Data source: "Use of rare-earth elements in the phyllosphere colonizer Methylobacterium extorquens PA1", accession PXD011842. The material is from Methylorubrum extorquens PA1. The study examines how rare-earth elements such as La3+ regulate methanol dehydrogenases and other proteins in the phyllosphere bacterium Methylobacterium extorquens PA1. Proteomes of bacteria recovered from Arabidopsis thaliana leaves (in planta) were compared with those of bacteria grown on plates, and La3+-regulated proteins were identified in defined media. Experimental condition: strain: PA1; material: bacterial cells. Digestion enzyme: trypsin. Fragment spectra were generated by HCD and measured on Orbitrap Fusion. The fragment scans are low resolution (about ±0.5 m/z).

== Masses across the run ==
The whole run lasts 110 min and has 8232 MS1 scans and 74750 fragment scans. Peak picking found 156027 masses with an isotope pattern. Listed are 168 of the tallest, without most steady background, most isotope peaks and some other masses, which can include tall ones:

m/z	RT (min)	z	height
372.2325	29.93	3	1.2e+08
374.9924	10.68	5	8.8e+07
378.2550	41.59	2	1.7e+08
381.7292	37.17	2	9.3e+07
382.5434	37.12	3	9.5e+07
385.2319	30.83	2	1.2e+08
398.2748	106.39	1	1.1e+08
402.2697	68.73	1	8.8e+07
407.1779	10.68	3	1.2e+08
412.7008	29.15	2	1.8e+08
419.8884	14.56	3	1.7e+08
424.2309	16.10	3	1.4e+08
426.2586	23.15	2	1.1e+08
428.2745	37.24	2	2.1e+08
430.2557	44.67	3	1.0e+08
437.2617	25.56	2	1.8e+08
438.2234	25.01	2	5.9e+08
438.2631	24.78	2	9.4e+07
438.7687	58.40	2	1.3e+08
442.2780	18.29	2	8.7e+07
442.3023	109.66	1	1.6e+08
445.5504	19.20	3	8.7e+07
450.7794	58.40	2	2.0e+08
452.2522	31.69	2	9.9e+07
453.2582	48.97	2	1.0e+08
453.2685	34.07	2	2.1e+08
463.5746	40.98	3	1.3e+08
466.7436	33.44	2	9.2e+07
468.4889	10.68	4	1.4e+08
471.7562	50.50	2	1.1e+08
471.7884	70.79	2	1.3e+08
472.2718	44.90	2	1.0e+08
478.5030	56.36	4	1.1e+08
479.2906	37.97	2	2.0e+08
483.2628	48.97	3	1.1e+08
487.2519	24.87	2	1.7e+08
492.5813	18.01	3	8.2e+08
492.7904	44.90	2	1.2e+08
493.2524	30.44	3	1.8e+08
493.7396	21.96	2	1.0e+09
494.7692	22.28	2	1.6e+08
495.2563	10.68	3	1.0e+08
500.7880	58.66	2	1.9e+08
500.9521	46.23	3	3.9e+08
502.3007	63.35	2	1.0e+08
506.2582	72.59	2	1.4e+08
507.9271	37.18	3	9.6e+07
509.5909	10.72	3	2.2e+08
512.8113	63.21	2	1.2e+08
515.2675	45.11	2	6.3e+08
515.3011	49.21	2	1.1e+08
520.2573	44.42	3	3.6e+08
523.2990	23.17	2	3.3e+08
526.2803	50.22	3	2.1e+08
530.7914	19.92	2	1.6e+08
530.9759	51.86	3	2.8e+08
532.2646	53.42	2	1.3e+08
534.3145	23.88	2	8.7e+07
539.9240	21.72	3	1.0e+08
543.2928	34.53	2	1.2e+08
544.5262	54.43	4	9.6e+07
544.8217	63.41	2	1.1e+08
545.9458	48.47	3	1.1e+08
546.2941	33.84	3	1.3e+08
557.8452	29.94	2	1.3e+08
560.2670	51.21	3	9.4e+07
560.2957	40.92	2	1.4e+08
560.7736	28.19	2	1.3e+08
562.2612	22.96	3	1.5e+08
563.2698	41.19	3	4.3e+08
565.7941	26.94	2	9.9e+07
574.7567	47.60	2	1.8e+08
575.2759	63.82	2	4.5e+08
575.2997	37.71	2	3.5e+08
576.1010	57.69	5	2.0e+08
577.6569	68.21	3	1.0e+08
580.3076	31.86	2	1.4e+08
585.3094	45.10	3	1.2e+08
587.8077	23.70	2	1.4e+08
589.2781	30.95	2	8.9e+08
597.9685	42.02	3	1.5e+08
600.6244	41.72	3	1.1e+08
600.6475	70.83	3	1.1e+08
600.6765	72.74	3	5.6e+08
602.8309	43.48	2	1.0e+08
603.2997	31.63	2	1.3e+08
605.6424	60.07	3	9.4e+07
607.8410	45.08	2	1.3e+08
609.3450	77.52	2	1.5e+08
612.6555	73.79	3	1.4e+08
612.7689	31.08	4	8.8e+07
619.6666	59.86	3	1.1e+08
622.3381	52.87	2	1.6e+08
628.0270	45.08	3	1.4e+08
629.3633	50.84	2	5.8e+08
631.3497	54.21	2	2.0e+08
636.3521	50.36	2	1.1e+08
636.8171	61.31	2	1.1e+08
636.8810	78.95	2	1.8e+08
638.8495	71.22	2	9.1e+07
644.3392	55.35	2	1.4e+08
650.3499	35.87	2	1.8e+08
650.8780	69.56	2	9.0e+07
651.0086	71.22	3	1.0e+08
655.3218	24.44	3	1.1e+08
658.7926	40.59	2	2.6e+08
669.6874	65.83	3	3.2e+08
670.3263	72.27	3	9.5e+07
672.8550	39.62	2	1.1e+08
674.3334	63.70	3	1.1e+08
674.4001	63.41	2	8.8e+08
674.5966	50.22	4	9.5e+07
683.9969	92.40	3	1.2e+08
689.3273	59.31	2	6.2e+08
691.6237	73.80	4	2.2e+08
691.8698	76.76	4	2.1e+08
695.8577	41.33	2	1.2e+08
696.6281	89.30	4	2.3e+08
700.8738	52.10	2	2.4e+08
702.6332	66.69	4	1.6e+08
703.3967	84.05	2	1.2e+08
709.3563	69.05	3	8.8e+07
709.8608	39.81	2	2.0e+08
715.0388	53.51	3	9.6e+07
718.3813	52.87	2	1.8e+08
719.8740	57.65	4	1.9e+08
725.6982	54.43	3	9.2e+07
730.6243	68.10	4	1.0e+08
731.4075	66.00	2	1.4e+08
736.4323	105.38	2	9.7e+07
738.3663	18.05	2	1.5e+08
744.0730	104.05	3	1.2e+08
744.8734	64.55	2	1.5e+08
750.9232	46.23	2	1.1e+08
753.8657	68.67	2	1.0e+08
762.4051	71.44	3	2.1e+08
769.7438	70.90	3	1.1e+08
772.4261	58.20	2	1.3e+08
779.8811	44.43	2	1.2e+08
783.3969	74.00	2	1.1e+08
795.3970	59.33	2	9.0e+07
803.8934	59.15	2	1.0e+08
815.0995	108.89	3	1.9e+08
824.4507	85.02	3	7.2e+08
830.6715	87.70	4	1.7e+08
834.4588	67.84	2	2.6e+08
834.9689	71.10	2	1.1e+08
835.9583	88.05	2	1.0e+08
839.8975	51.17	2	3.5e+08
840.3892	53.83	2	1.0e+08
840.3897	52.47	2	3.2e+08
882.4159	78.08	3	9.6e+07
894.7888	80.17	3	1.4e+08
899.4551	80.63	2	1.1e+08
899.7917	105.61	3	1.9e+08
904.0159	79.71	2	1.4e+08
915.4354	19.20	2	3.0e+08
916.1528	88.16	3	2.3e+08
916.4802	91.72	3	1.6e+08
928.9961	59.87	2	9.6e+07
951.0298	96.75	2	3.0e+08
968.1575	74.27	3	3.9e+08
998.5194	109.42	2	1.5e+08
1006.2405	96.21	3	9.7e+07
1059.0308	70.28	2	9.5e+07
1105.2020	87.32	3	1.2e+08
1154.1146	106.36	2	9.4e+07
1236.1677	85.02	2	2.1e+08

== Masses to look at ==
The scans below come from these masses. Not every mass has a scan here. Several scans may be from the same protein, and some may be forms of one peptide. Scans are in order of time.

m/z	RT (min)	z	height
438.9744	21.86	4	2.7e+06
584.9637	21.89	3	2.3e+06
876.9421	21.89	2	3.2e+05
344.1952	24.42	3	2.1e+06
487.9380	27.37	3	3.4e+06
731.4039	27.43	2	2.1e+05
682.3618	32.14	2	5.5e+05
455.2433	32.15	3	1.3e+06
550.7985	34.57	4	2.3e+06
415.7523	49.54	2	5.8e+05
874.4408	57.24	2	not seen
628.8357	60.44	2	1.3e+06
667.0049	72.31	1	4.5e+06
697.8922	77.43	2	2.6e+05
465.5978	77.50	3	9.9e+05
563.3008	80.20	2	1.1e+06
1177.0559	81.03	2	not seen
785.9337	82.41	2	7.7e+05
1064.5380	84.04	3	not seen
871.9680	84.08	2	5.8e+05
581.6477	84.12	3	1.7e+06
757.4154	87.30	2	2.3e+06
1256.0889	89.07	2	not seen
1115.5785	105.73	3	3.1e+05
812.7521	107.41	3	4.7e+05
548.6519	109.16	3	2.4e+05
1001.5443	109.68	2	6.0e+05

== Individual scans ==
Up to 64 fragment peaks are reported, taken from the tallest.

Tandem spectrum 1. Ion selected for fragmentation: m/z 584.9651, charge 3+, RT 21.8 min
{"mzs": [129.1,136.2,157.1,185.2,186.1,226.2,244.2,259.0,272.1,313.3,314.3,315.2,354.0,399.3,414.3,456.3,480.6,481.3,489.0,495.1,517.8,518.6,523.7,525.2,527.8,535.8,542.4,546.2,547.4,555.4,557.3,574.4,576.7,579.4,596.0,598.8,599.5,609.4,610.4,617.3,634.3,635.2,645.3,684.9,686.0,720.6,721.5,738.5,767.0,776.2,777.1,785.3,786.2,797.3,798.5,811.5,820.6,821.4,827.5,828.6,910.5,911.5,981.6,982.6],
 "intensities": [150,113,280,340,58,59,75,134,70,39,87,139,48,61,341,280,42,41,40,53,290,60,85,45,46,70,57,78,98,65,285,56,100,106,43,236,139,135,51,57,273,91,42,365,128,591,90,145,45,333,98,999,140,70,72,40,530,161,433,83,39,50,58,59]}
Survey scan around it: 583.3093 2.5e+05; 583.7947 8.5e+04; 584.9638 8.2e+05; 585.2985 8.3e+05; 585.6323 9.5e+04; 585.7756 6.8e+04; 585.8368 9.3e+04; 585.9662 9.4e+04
Peak assignments:
imm Y 136.2
a(2) or y(1)-18 157.1
b(2) 185.2
b(3) 314.3
a(5) 414.3
y(14)(3+) 523.7
y(9)(2+) 555.4
b(6) 557.3
y(10)(2+) 598.8
y(5) 609.4
y(5) M+1 610.4
y(12)(2+) 684.9
y(13)(2+) 720.6
y(6) 738.5
y(14)(2+) 785.3
y(15)(2+) 820.6
y(8) 981.6
Candidate: LAEAGDSKDKEGYLTR
P(correct): 0.99

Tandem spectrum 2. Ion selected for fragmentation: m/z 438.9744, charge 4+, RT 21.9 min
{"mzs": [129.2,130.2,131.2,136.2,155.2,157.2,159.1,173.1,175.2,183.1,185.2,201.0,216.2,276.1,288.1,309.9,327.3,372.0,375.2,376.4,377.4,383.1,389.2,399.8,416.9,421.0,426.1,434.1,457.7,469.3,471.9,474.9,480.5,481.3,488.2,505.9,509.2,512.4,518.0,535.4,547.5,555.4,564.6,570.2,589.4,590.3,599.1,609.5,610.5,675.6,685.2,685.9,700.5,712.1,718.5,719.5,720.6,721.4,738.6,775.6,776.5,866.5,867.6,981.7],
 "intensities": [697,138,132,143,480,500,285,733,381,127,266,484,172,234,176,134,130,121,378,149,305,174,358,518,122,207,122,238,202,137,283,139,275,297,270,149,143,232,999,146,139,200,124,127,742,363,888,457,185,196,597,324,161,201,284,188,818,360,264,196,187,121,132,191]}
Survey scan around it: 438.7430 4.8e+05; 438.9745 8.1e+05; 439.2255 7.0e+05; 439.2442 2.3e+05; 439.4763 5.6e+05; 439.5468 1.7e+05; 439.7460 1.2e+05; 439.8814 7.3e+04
The same neutral mass as scan 1, at another charge and at about the same time. Recurring here: scan 1's b(2), y(5), y(6), y(8), y(9)(2+), y(10)(2+), y(12)(2+) and y(13)(2+).
Peak assignments:
imm Y 136.2
a(2) or y(1)-18 157.2
y(1) 175.2
b(2) 185.2
y(2) 276.1
y(3) 389.2
y(10)(3+) 399.8
y(4)-17 535.4
y(9)(2+) 555.4
y(10)(2+) 599.1
y(5) 609.5
y(5) M+1 610.5
y(12)(2+) 685.2
y(13)(2+) 720.6
y(6) 738.6
y(7) 866.5
y(8) 981.7
Candidate: LAEAGDSKDKEGYLTR
P(correct): 0.99

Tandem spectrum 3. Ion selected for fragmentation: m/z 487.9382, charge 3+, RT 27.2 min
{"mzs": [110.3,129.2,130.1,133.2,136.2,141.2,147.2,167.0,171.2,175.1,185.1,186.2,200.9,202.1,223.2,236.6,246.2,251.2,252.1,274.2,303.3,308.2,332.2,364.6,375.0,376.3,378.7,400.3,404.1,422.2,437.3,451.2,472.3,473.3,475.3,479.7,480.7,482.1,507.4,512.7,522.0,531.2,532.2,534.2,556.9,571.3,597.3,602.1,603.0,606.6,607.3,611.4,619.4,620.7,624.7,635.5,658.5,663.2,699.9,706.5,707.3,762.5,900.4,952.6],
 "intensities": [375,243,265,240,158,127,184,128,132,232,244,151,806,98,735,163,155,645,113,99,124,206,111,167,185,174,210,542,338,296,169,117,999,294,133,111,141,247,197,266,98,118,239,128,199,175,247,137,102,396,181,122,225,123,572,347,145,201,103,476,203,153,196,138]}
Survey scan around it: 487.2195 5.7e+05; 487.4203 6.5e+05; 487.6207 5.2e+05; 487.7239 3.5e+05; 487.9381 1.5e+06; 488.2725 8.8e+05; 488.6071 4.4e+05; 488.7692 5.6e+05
Peak assignments:
imm H 110.3
y(1)-18 129.2
y(1) 147.2
a(2) 223.2
b(2) 251.2
y(8)(2+) 422.2
prec-18(3+) 482.1
y(10)(2+) 507.4
y(5) 534.2
y(11)(2+) 556.9
b(12)(2+) 602.1
y(12)(2+) 606.6
b(6) 619.4
y(6) 635.5
b(13)(2+) 658.5
y(13)(2+) 663.2
y(7) 706.5
y(7) M+1 707.3
y(9) 900.4
Candidate: HIVVLGHATC[Carbamidomethyl]GGIK
P(correct): 0.99

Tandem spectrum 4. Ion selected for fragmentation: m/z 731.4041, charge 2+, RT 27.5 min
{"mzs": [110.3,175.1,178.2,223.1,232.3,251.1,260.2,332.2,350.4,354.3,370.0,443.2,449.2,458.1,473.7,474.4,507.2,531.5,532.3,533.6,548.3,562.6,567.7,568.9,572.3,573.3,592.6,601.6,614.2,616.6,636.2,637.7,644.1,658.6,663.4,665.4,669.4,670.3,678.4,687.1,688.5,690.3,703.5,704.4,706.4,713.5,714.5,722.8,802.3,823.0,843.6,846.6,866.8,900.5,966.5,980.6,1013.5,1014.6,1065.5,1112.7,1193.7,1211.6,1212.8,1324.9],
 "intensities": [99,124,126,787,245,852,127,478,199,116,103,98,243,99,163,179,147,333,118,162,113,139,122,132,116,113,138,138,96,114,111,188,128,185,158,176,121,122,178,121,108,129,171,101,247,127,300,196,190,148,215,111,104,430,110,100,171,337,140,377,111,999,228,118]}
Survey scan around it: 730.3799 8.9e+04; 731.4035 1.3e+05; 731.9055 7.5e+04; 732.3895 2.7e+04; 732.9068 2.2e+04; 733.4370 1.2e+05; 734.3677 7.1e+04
Same neutral mass as scan 3, at another charge and at about the same time. Shared peaks include scan 3's b(2), y(7), y(9) and y(10)(2+).
Peak assignments:
a(2) 223.1
b(2) 251.1
y(2) 260.2
b(3)-18 332.2
b(4) 449.2
y(10)(2+) 507.2
y(7) 706.4
y(9) 900.5
y(10) 1013.5
y(11) 1112.7
y(12) 1211.6
y(12) M+1 1212.8
y(13) 1324.9
Candidate: HIVVLGHATC[Carbamidomethyl]GGIK
P(correct): 0.99

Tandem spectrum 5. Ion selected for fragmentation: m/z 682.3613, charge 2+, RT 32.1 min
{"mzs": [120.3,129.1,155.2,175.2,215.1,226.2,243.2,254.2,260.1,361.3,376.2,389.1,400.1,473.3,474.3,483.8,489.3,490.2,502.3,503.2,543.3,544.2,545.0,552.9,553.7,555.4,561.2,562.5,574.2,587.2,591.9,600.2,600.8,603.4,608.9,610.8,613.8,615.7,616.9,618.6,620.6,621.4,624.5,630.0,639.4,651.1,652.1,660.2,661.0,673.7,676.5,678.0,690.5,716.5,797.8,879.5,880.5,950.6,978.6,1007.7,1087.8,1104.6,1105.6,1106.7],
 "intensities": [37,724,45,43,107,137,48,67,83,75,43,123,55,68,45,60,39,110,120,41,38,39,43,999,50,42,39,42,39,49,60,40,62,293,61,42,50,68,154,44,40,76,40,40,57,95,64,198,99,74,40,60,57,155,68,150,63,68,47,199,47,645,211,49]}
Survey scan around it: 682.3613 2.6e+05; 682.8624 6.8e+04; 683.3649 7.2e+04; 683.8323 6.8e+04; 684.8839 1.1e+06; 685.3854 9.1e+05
Peak assignments:
y(1) 175.2
b(2)-17 243.2
b(2) 260.1
y(3) 376.2
y(4)-17 473.3
y(4) 490.2
y(10)(2+) 552.9
y(5) 603.4
y(11)(2+) 616.9
y(6) 716.5
y(7) 879.5
y(7) M+1 880.5
y(8) 950.6
y(9) 1007.7
y(10) 1104.6
y(10) M+1 1105.6
Candidate: MKPGAYLINNSR
P(correct): 0.99

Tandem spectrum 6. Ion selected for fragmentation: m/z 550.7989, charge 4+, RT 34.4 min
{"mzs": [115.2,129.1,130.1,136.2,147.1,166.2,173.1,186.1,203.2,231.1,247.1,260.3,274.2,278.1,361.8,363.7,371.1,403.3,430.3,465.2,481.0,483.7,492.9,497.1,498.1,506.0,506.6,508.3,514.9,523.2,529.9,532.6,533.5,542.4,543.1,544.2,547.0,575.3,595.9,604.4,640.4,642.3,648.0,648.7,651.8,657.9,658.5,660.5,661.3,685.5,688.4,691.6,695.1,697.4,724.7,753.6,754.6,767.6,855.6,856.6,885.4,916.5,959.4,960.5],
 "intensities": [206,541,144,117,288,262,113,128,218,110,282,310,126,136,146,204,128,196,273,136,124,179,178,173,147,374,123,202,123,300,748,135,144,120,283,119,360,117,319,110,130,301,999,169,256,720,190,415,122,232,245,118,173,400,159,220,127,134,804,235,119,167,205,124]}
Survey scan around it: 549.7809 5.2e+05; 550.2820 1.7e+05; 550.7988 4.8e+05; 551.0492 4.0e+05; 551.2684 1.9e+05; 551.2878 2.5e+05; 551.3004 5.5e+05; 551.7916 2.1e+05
Peak assignments: none made
Candidate: unassigned

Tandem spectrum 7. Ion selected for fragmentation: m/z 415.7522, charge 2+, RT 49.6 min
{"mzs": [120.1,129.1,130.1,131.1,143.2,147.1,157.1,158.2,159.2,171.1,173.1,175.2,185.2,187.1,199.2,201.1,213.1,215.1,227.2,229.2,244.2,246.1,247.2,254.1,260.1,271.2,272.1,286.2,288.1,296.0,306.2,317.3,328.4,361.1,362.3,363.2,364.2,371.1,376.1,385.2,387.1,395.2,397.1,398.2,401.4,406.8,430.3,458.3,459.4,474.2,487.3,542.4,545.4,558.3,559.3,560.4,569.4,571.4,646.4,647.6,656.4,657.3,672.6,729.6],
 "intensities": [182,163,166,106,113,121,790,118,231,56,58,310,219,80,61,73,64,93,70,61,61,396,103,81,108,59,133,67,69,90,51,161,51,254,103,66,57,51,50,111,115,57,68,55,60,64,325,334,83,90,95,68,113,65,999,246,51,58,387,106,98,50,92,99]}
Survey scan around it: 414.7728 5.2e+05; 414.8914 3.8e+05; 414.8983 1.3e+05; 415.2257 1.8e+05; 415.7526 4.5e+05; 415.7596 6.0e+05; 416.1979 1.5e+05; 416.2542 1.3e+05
Peak assignments:
y(1)-18 129.1
y(1)-17 130.1
y(1) 147.1
a(2) 157.1
b(2) 185.2
y(2) 260.1
b(3) 286.2
y(3) 317.3
b(4) 401.4
prec-18(2+) 406.8
y(4) 430.3
y(5) 545.4
b(6) 571.4
y(6) 646.4
y(6) M+1 647.6
a(7) 656.4
Candidate: ALTDLGLK
P(correct): 0.90

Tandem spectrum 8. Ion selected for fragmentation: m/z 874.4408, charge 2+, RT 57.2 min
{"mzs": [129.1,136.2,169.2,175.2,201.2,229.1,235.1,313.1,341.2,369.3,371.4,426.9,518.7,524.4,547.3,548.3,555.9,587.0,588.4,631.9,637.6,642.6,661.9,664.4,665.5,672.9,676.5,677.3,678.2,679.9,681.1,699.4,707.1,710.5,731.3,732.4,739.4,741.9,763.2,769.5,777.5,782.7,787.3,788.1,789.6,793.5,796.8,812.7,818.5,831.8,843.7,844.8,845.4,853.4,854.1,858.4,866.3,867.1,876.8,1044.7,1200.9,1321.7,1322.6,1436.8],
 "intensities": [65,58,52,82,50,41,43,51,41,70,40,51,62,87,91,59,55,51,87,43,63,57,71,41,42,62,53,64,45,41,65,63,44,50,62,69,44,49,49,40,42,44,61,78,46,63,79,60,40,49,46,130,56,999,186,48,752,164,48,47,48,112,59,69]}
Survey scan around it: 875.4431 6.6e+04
Peak assignments:
a(1) 129.1
y(1) 175.2
b(2) 313.1
b(4) 524.4
y(5) 547.3
y(10)(2+) 555.9
y(6) 676.5
b(6) 739.4
prec-17(2+) 866.3
y(12) 1321.7
y(12) M+1 1322.6
Candidate: [Carbamyl]-IRNPNTGEFESVVSR
P(correct): 0.80
Could also be: something else [0.20]

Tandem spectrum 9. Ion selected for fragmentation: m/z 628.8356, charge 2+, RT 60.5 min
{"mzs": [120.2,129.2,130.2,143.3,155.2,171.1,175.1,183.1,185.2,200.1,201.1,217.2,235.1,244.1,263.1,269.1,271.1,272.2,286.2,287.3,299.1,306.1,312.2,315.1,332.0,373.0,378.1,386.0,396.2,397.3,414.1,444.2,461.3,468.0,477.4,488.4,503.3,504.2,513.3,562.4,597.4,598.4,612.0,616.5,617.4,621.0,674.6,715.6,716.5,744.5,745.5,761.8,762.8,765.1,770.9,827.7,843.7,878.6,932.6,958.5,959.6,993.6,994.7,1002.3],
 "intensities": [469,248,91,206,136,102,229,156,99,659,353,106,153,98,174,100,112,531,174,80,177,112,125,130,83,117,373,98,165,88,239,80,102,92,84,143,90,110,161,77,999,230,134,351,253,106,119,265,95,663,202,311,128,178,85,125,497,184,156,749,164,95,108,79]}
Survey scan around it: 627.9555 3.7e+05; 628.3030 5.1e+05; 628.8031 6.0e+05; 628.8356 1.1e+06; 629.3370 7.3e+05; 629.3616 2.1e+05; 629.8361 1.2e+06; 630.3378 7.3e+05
Peak assignments:
imm F 120.2
b(2) 129.2
y(1) 175.1
b(3) 200.1
a(4) 271.1
y(2) 272.2
b(4) 299.1
y(6)(2+) 373.0
b(5)-18 396.2
b(5) 414.1
b(6) 513.3
y(5) 597.4
y(5) M+1 598.4
y(6) 744.5
y(6) M+1 745.5
y(7) 843.7
y(8) 958.5
y(8) M+1 959.6
Candidate: GAAVDVFPVEPR
P(correct): 0.99

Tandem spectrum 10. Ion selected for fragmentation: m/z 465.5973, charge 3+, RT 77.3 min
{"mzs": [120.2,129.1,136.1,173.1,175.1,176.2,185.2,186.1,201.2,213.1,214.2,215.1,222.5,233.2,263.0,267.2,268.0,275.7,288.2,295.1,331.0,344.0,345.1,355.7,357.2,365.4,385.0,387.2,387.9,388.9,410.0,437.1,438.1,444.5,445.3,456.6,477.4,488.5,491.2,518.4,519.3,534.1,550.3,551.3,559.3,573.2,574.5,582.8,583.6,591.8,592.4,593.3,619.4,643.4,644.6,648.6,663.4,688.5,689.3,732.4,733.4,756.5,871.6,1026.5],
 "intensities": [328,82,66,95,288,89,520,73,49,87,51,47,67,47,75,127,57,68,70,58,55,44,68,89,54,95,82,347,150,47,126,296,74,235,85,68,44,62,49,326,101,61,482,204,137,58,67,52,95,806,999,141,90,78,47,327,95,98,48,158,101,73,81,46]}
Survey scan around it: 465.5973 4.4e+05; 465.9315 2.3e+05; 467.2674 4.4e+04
Peak assignments:
imm F 120.2
y(1) 175.1
a(2) 185.2
b(2) 213.1
y(2) 288.2
y(5)(2+) 331.0
y(6)(2+) 387.2
y(3) 444.5
y(3) M+1 445.3
y(8)(2+) 518.4
y(4) 559.3
y(9)(2+) 591.8
y(10)(2+) 648.6
Candidate: VIFFDLTDRLR
P(correct): 0.99

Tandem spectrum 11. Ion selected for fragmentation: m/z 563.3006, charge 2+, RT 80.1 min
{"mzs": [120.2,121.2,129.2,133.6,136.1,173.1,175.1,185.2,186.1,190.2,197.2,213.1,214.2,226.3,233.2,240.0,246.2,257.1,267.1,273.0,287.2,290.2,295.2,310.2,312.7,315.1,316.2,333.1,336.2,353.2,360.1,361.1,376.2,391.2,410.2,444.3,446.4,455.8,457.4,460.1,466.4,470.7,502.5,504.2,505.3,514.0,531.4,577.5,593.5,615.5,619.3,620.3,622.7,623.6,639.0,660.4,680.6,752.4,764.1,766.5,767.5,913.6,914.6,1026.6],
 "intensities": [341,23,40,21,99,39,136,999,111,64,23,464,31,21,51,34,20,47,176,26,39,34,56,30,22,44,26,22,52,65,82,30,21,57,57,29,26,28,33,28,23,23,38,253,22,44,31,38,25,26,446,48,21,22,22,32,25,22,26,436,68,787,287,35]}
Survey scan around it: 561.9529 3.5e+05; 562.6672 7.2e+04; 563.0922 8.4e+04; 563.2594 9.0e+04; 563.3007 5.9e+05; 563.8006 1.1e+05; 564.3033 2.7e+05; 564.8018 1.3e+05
Against scan 10, this peptide measures about 269.18 Da lighter. The peaks in common include scan 10's b(2) and y(1). Shifted by that mass: that scan's y(4) to 290.2 (y(2) here).
Peak assignments:
imm F 120.2
y(1) 175.1
a(2) 185.2
b(2) 213.1
y(2) 290.2
b(3) 360.1
y(3) 391.2
y(4) 504.2
y(4) M+1 505.3
y(5) 619.3
y(5) M+1 620.3
y(6) 766.5
y(6) M+1 767.5
y(7) 913.6
y(7) M+1 914.6
y(8) 1026.6
Candidate: VIFFDLTDR
P(correct): 0.99

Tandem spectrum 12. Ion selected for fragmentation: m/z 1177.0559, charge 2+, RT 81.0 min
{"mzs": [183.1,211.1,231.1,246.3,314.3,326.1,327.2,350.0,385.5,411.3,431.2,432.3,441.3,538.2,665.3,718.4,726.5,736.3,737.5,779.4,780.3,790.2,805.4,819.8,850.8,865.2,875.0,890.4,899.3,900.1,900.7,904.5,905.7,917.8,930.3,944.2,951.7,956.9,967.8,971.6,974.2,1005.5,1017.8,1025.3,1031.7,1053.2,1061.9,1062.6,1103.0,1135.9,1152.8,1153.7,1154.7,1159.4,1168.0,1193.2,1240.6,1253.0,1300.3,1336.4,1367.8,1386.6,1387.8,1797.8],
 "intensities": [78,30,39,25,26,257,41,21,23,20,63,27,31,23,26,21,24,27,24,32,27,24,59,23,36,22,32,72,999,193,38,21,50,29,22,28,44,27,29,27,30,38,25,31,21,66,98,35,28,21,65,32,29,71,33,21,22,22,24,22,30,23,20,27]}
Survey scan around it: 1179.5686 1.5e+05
Peak assignments:
b(2) 231.1
y(2) 246.3
y(4) 431.2
b(4) 441.3
b(5)-18 538.2
y(7) 718.4
y(8) 805.4
y(17)(2+) 899.3
y(9) 904.5
y(10) 1005.5
y(20)(2+) 1061.9
y(13) 1386.6
y(13) M+1 1387.8
Candidate: TEPLDPPTDFSFTVSATDGQAR as its M+1 isotope
P(correct): 0.99

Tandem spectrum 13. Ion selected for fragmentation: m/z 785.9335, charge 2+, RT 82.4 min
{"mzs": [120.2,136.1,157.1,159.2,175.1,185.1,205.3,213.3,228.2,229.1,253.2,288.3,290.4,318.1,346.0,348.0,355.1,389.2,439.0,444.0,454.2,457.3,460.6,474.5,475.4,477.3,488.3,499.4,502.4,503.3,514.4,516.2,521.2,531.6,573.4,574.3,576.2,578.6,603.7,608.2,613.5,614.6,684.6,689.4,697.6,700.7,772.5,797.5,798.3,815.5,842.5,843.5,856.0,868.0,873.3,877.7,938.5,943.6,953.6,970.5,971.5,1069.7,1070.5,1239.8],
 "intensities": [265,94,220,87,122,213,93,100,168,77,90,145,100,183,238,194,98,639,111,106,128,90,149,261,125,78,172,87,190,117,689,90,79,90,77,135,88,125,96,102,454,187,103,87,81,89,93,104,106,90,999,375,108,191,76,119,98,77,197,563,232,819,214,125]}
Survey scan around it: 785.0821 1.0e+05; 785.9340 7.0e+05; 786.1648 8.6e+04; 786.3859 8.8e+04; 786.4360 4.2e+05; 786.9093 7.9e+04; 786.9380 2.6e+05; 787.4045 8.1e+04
Peak assignments:
imm F 120.2
y(1) 175.1
b(2) 185.1
y(2) 288.3
b(4) 389.2
a(5) 474.5
b(5) 502.4
y(4) 514.4
a(6) 573.4
y(5) 613.5
y(5) M+1 614.6
y(8) 842.5
y(9) 970.5
y(9) M+1 971.5
y(10) 1069.7
y(10) M+1 1070.5
y(12) 1239.8
Candidate: ALFGIVQGGDVPELR
P(correct): 0.99

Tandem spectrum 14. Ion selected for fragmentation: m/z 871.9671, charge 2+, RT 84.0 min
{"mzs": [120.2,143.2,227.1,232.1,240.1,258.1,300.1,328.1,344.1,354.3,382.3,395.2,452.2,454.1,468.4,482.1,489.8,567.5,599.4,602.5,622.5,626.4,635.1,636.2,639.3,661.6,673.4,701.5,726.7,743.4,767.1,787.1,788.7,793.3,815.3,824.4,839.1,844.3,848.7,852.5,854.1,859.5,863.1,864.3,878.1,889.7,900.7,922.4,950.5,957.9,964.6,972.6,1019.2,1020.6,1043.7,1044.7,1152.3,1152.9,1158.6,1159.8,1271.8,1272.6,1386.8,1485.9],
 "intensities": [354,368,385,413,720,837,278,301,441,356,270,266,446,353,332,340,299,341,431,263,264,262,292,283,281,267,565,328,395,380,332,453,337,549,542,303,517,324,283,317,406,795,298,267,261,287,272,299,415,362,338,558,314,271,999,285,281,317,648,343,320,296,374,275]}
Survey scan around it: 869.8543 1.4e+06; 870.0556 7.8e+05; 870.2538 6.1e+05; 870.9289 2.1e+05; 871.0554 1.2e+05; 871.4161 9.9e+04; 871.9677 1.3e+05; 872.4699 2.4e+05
Peak assignments:
y(2) 232.1
b(3)-18 240.1
b(3) 258.1
y(5) 602.5
y(6) 673.4
y(14)(2+) 743.4
y(7) 788.7
y(15)(2+) 793.3
y(8) 859.5
prec-18(2+) 863.1
y(9) 972.6
y(10) 1043.7
y(10) M+1 1044.7
y(11) 1158.6
y(11) M+1 1159.8
y(12) 1271.8
y(12) M+1 1272.6
y(13) 1386.8
y(14) 1485.9
Candidate: GTVVDLDALADALKEGR
P(correct): 0.99

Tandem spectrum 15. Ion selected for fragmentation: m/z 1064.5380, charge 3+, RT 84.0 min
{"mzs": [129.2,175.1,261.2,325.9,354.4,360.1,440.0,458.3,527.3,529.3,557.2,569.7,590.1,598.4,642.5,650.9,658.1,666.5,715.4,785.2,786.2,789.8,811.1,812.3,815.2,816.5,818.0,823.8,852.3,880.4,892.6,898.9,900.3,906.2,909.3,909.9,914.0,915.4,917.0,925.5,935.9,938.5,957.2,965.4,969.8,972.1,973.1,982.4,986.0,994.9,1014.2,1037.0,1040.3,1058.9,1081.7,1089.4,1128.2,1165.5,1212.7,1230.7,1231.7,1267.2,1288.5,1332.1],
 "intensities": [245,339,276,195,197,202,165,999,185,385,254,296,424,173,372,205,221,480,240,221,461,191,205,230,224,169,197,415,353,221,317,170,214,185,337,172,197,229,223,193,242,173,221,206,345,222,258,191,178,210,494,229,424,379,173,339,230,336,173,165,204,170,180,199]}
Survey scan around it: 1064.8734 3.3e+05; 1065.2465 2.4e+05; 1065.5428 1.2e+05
Peak assignments:
a(1) 129.2
y(1) 175.1
y(4) 458.3
y(5) 529.3
b(12)(2+) 666.5
y(7) 715.4
y(8) 786.2
b(15)(2+) 823.8
b(16)(2+) 880.4
b(17)(2+) 909.3
y(9) 915.4
y(10) 1014.2
b(19)(2+) 1040.3
prec-18(3+) 1058.9
b(20)(2+) 1089.4
y(12) 1212.7
b(11) 1230.7
b(25)(2+) 1332.1
Candidate: RGVNIASQYLQTEGELGYVVVEADAAPADR
P(correct): 0.90

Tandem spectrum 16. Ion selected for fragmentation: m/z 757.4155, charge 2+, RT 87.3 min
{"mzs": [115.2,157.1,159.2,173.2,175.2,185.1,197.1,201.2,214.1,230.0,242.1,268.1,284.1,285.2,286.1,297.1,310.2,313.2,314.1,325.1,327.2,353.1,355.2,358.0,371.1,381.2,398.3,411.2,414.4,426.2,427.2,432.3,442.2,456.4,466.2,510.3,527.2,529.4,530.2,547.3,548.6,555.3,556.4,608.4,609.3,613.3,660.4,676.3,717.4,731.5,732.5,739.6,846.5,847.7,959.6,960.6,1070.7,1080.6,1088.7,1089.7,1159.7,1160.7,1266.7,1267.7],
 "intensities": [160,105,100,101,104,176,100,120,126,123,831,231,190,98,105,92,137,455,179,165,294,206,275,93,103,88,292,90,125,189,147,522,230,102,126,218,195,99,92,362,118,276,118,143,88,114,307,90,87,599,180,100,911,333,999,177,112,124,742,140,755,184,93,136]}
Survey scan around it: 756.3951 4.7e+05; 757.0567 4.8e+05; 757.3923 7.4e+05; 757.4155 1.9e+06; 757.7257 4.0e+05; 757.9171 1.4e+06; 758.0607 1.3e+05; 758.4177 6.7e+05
Peak assignments:
y(1)-18 157.1
y(1) 175.2
a(3) 214.1
b(3) 242.1
a(4) 327.2
b(4) 355.2
a(5) 398.3
b(5) 426.2
y(4) 432.3
y(5) 547.3
b(6) 555.3
b(6) M+1 556.4
y(6) 660.4
y(7) 731.5
y(7) M+1 732.5
y(8) 846.5
y(9) 959.6
y(9) M+1 960.6
y(10) 1088.7
y(10) M+1 1089.7
y(11) 1159.7
y(11) M+1 1160.7
Candidate: AGILAELDAIDGTVR
P(correct): 0.99

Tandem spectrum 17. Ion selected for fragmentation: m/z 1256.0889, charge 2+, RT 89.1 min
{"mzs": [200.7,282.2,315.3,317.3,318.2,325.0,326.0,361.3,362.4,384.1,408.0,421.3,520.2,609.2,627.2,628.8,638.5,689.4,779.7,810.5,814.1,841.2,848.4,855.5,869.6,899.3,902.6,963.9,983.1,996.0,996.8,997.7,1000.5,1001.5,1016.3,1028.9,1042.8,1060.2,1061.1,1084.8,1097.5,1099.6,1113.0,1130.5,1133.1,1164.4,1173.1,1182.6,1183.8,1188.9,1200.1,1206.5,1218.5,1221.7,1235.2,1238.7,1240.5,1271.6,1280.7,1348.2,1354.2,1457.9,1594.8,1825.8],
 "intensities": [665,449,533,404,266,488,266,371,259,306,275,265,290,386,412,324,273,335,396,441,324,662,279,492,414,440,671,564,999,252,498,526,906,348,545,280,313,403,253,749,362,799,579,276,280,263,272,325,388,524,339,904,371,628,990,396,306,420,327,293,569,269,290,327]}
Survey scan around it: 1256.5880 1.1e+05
Peak assignments:
b(3)-18 282.2
y(3) 361.3
y(6) 638.5
y(9) 1000.5
y(9) M+1 1001.5
y(19)(2+) 1042.8
y(10) 1099.6
b(11) 1240.5
y(12) 1271.6
y(13) 1457.9
Candidate: LSVQPVTEAEWATVC[Carbamidomethyl]AMGGYGER
P(correct): 0.90

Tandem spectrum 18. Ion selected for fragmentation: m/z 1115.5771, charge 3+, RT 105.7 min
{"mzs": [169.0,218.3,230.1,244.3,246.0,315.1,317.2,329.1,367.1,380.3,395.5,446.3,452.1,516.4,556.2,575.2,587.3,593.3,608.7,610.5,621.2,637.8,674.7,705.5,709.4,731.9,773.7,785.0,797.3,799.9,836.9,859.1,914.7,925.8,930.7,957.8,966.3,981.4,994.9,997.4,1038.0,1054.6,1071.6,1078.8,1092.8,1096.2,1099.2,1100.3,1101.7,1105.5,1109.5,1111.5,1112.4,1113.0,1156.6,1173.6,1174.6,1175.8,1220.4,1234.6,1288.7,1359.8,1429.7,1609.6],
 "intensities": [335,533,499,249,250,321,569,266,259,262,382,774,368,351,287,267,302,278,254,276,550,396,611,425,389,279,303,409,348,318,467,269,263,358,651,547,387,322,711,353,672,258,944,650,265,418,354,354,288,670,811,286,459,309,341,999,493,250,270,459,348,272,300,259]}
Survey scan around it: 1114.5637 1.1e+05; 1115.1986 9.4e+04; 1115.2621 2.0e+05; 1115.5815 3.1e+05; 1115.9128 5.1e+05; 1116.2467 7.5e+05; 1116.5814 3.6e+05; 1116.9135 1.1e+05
Peak assignments:
b(2) 230.1
y(2) 246.0
y(3) 317.2
b(3) 329.1
y(4) 446.3
y(7) 773.7
y(19)(2+) 997.4
b(11)-17 1054.6
b(11) 1071.6
prec-18(3+) 1109.5
y(11) 1173.6
y(11) M+1 1174.6
y(13) 1359.8
Candidate: TQVTTGLLDAAPALVAVGC[Carbamidomethyl]FSVGTNQVDLEAAR
P(correct): 0.90

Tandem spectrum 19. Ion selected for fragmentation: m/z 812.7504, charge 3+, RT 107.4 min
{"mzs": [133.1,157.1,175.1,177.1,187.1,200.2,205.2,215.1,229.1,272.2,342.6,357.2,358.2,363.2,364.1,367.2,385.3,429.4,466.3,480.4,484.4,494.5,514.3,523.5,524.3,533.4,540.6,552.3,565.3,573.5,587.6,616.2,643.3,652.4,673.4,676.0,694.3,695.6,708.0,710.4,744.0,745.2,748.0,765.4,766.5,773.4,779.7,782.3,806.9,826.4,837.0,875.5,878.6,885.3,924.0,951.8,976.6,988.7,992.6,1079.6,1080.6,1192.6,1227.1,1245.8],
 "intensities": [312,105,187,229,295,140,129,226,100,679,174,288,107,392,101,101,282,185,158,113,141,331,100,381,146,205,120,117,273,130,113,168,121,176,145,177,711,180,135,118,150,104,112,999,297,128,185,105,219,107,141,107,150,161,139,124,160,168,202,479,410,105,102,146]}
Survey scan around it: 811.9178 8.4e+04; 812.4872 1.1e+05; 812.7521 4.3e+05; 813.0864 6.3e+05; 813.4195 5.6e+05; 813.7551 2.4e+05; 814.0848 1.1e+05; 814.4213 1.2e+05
Peak assignments:
y(1) 175.1
a(2) 187.1
b(2) 215.1
b(3) 272.2
y(3) 363.2
y(3) M+1 364.1
b(4) 385.3
b(5)-18 466.3
b(5) 484.4
b(11)(2+) 523.5
y(5) 565.3
y(6) 694.3
y(7) 765.4
y(7) M+1 766.5
prec-18(3+) 806.9
b(9) 875.5
y(8) 878.6
b(10) 988.7
y(9) 992.6
y(10) 1079.6
y(10) M+1 1080.6
y(11) 1192.6
Candidate: TLGIVGYGNIGAQLSNLAEAMGMR
P(correct): 0.99

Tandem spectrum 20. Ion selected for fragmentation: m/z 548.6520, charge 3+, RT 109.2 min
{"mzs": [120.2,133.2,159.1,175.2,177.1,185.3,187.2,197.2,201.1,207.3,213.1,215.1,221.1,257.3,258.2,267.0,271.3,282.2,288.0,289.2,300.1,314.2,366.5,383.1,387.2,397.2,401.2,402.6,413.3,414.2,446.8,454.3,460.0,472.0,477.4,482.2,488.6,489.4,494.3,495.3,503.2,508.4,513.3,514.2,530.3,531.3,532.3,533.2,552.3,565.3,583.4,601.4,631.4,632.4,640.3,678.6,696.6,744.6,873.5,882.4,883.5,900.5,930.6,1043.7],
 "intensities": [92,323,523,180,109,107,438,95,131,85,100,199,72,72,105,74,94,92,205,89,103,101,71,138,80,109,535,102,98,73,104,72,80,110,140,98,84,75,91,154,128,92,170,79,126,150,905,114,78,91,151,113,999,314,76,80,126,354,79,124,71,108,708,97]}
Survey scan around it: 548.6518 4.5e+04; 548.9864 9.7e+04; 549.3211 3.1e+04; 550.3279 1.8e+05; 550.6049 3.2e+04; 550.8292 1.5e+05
Peak assignments:
a(2) 159.1
y(1) 175.2
b(2) 187.2
b(3) 258.2
y(4)(2+) 267.0
y(2)-17 271.3
b(4) 387.2
y(3) 401.2
y(4) 532.3
y(4) M+1 533.2
b(6)-18 583.4
b(6) 601.4
y(5) 631.4
y(5) M+1 632.4
y(6) 744.6
y(7) 873.5
b(9) 900.5
y(8) 930.6
y(9) 1043.7
Candidate: SVAELTIGEIVMLLR
P(correct): 0.99

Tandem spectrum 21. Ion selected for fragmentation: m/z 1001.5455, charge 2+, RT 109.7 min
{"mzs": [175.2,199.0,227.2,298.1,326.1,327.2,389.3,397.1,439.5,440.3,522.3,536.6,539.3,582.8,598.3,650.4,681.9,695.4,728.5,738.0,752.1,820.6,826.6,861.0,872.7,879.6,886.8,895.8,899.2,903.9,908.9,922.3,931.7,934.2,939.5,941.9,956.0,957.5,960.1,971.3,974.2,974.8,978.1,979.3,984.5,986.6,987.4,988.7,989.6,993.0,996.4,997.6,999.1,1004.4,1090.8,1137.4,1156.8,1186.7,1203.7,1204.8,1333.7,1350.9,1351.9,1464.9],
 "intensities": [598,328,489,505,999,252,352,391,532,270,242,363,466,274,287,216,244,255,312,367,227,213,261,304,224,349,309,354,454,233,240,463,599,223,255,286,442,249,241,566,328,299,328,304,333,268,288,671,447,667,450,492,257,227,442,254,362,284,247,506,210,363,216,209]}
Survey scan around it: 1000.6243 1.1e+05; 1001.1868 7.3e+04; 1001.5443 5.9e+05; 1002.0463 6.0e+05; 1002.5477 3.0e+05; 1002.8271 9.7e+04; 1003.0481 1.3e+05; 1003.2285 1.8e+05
Peak assignments:
y(1) 175.2
y(3) 389.3
y(4) 536.6
b(5) 539.3
y(8) 931.7
a(9) 986.6
y(9) 988.7
y(9) M+1 989.6
y(11)-17 1186.7
y(11) 1203.7
y(12)-17 1333.7
y(12) 1350.9
y(12) M+1 1351.9
Candidate: [Carbamyl]-VAPEVIFNTGPGQIFTIR
P(correct): 0.45
Could also be: something else [0.55]

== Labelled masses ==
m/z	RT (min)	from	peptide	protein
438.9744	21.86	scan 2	LAEAGDSKDKEGYLTR	Carbonic anhydrase (A0A1S1P8B6)
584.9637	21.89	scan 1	LAEAGDSKDKEGYLTR	Carbonic anhydrase (A0A1S1P8B6)
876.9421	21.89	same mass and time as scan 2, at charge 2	LAEAGDSKDKEGYLTR	Carbonic anhydrase (A0A1S1P8B6)
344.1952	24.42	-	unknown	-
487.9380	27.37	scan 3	HIVVLGHATC[Carbamidomethyl]GGIK	Carbonic anhydrase (A0A1S1P8B6)
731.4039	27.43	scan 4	HIVVLGHATC[Carbamidomethyl]GGIK	Carbonic anhydrase (A0A1S1P8B6)
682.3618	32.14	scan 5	MKPGAYLINNSR	D-3-phosphoglycerate dehydrogenase (A0A1S1P408)
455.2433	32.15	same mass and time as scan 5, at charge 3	MKPGAYLINNSR	D-3-phosphoglycerate dehydrogenase (A0A1S1P408)
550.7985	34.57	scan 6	unknown	-
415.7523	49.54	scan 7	ALTDLGLK	tgt
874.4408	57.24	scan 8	[Carbamyl]-IRNPNTGEFESVVSR (uncertain)	Carbonic anhydrase (A0A1S1P8B6), if the peptide is right
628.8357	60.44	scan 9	GAAVDVFPVEPR	D-3-phosphoglycerate dehydrogenase (A0A1S1P408)
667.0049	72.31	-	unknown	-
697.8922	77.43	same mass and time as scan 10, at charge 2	VIFFDLTDRLR	D-3-phosphoglycerate dehydrogenase (A0A1S1P408)
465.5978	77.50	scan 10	VIFFDLTDRLR	D-3-phosphoglycerate dehydrogenase (A0A1S1P408)
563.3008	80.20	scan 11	VIFFDLTDR	D-3-phosphoglycerate dehydrogenase (A0A1S1P408)
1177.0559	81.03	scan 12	TEPLDPPTDFSFTVSATDGQAR as its M+1 isotope	tgt
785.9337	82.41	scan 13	ALFGIVQGGDVPELR	tgt
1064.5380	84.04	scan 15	RGVNIASQYLQTEGELGYVVVEADAAPADR	D-3-phosphoglycerate dehydrogenase (A0A1S1P408)
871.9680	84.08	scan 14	GTVVDLDALADALKEGR	D-3-phosphoglycerate dehydrogenase (A0A1S1P408)
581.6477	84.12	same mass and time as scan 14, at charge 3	GTVVDLDALADALKEGR	D-3-phosphoglycerate dehydrogenase (A0A1S1P408)
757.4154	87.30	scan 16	AGILAELDAIDGTVR	D-3-phosphoglycerate dehydrogenase (A0A1S1P408)
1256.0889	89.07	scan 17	LSVQPVTEAEWATVC[Carbamidomethyl]AMGGYGER	Ubiquinol-cytochrome C reductase (A0A1S1P0I2)
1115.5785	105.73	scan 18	TQVTTGLLDAAPALVAVGC[Carbamidomethyl]FSVGTNQVDLEAAR	D-3-phosphoglycerate dehydrogenase (A0A1S1P408)
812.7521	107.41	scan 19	TLGIVGYGNIGAQLSNLAEAMGMR	D-3-phosphoglycerate dehydrogenase (A0A1S1P408)
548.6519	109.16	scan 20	SVAELTIGEIVMLLR	D-3-phosphoglycerate dehydrogenase (A0A1S1P408)
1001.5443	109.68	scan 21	[Carbamyl]-VAPEVIFNTGPGQIFTIR (only a guess)	Carbonic anhydrase (A0A1S1P8B6), if the peptide is right

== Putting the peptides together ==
- Scans 1, 2, 3 and 4: 2 peptides of Carbonic anhydrase (BK022_14205, A0A1S1P8B6, Methylorubrum extorquens). These scans cover residues 97-110 and 139-154 of its 228 residues. Scans 8 and 21 may belong here too.
- Scans 5, 9, 10, 11, 14, 15, 16, 18, 19 and 20: 10 peptides of D-3-phosphoglycerate dehydrogenase (BK022_16660, A0A1S1P408, Methylorubrum extorquens). These scans cover residues 64-96, 112-126, 154-188, 230-258, 261-272 and 363-407 of its 416 residues.
- Scans 7, 12 and 13: 3 peptides of Queuine tRNA-ribosyltransferase (tgt, A0A1S1P333, Methylorubrum extorquens). These scans cover residues 2-23, 190-204 and 210-217 of its 383 residues.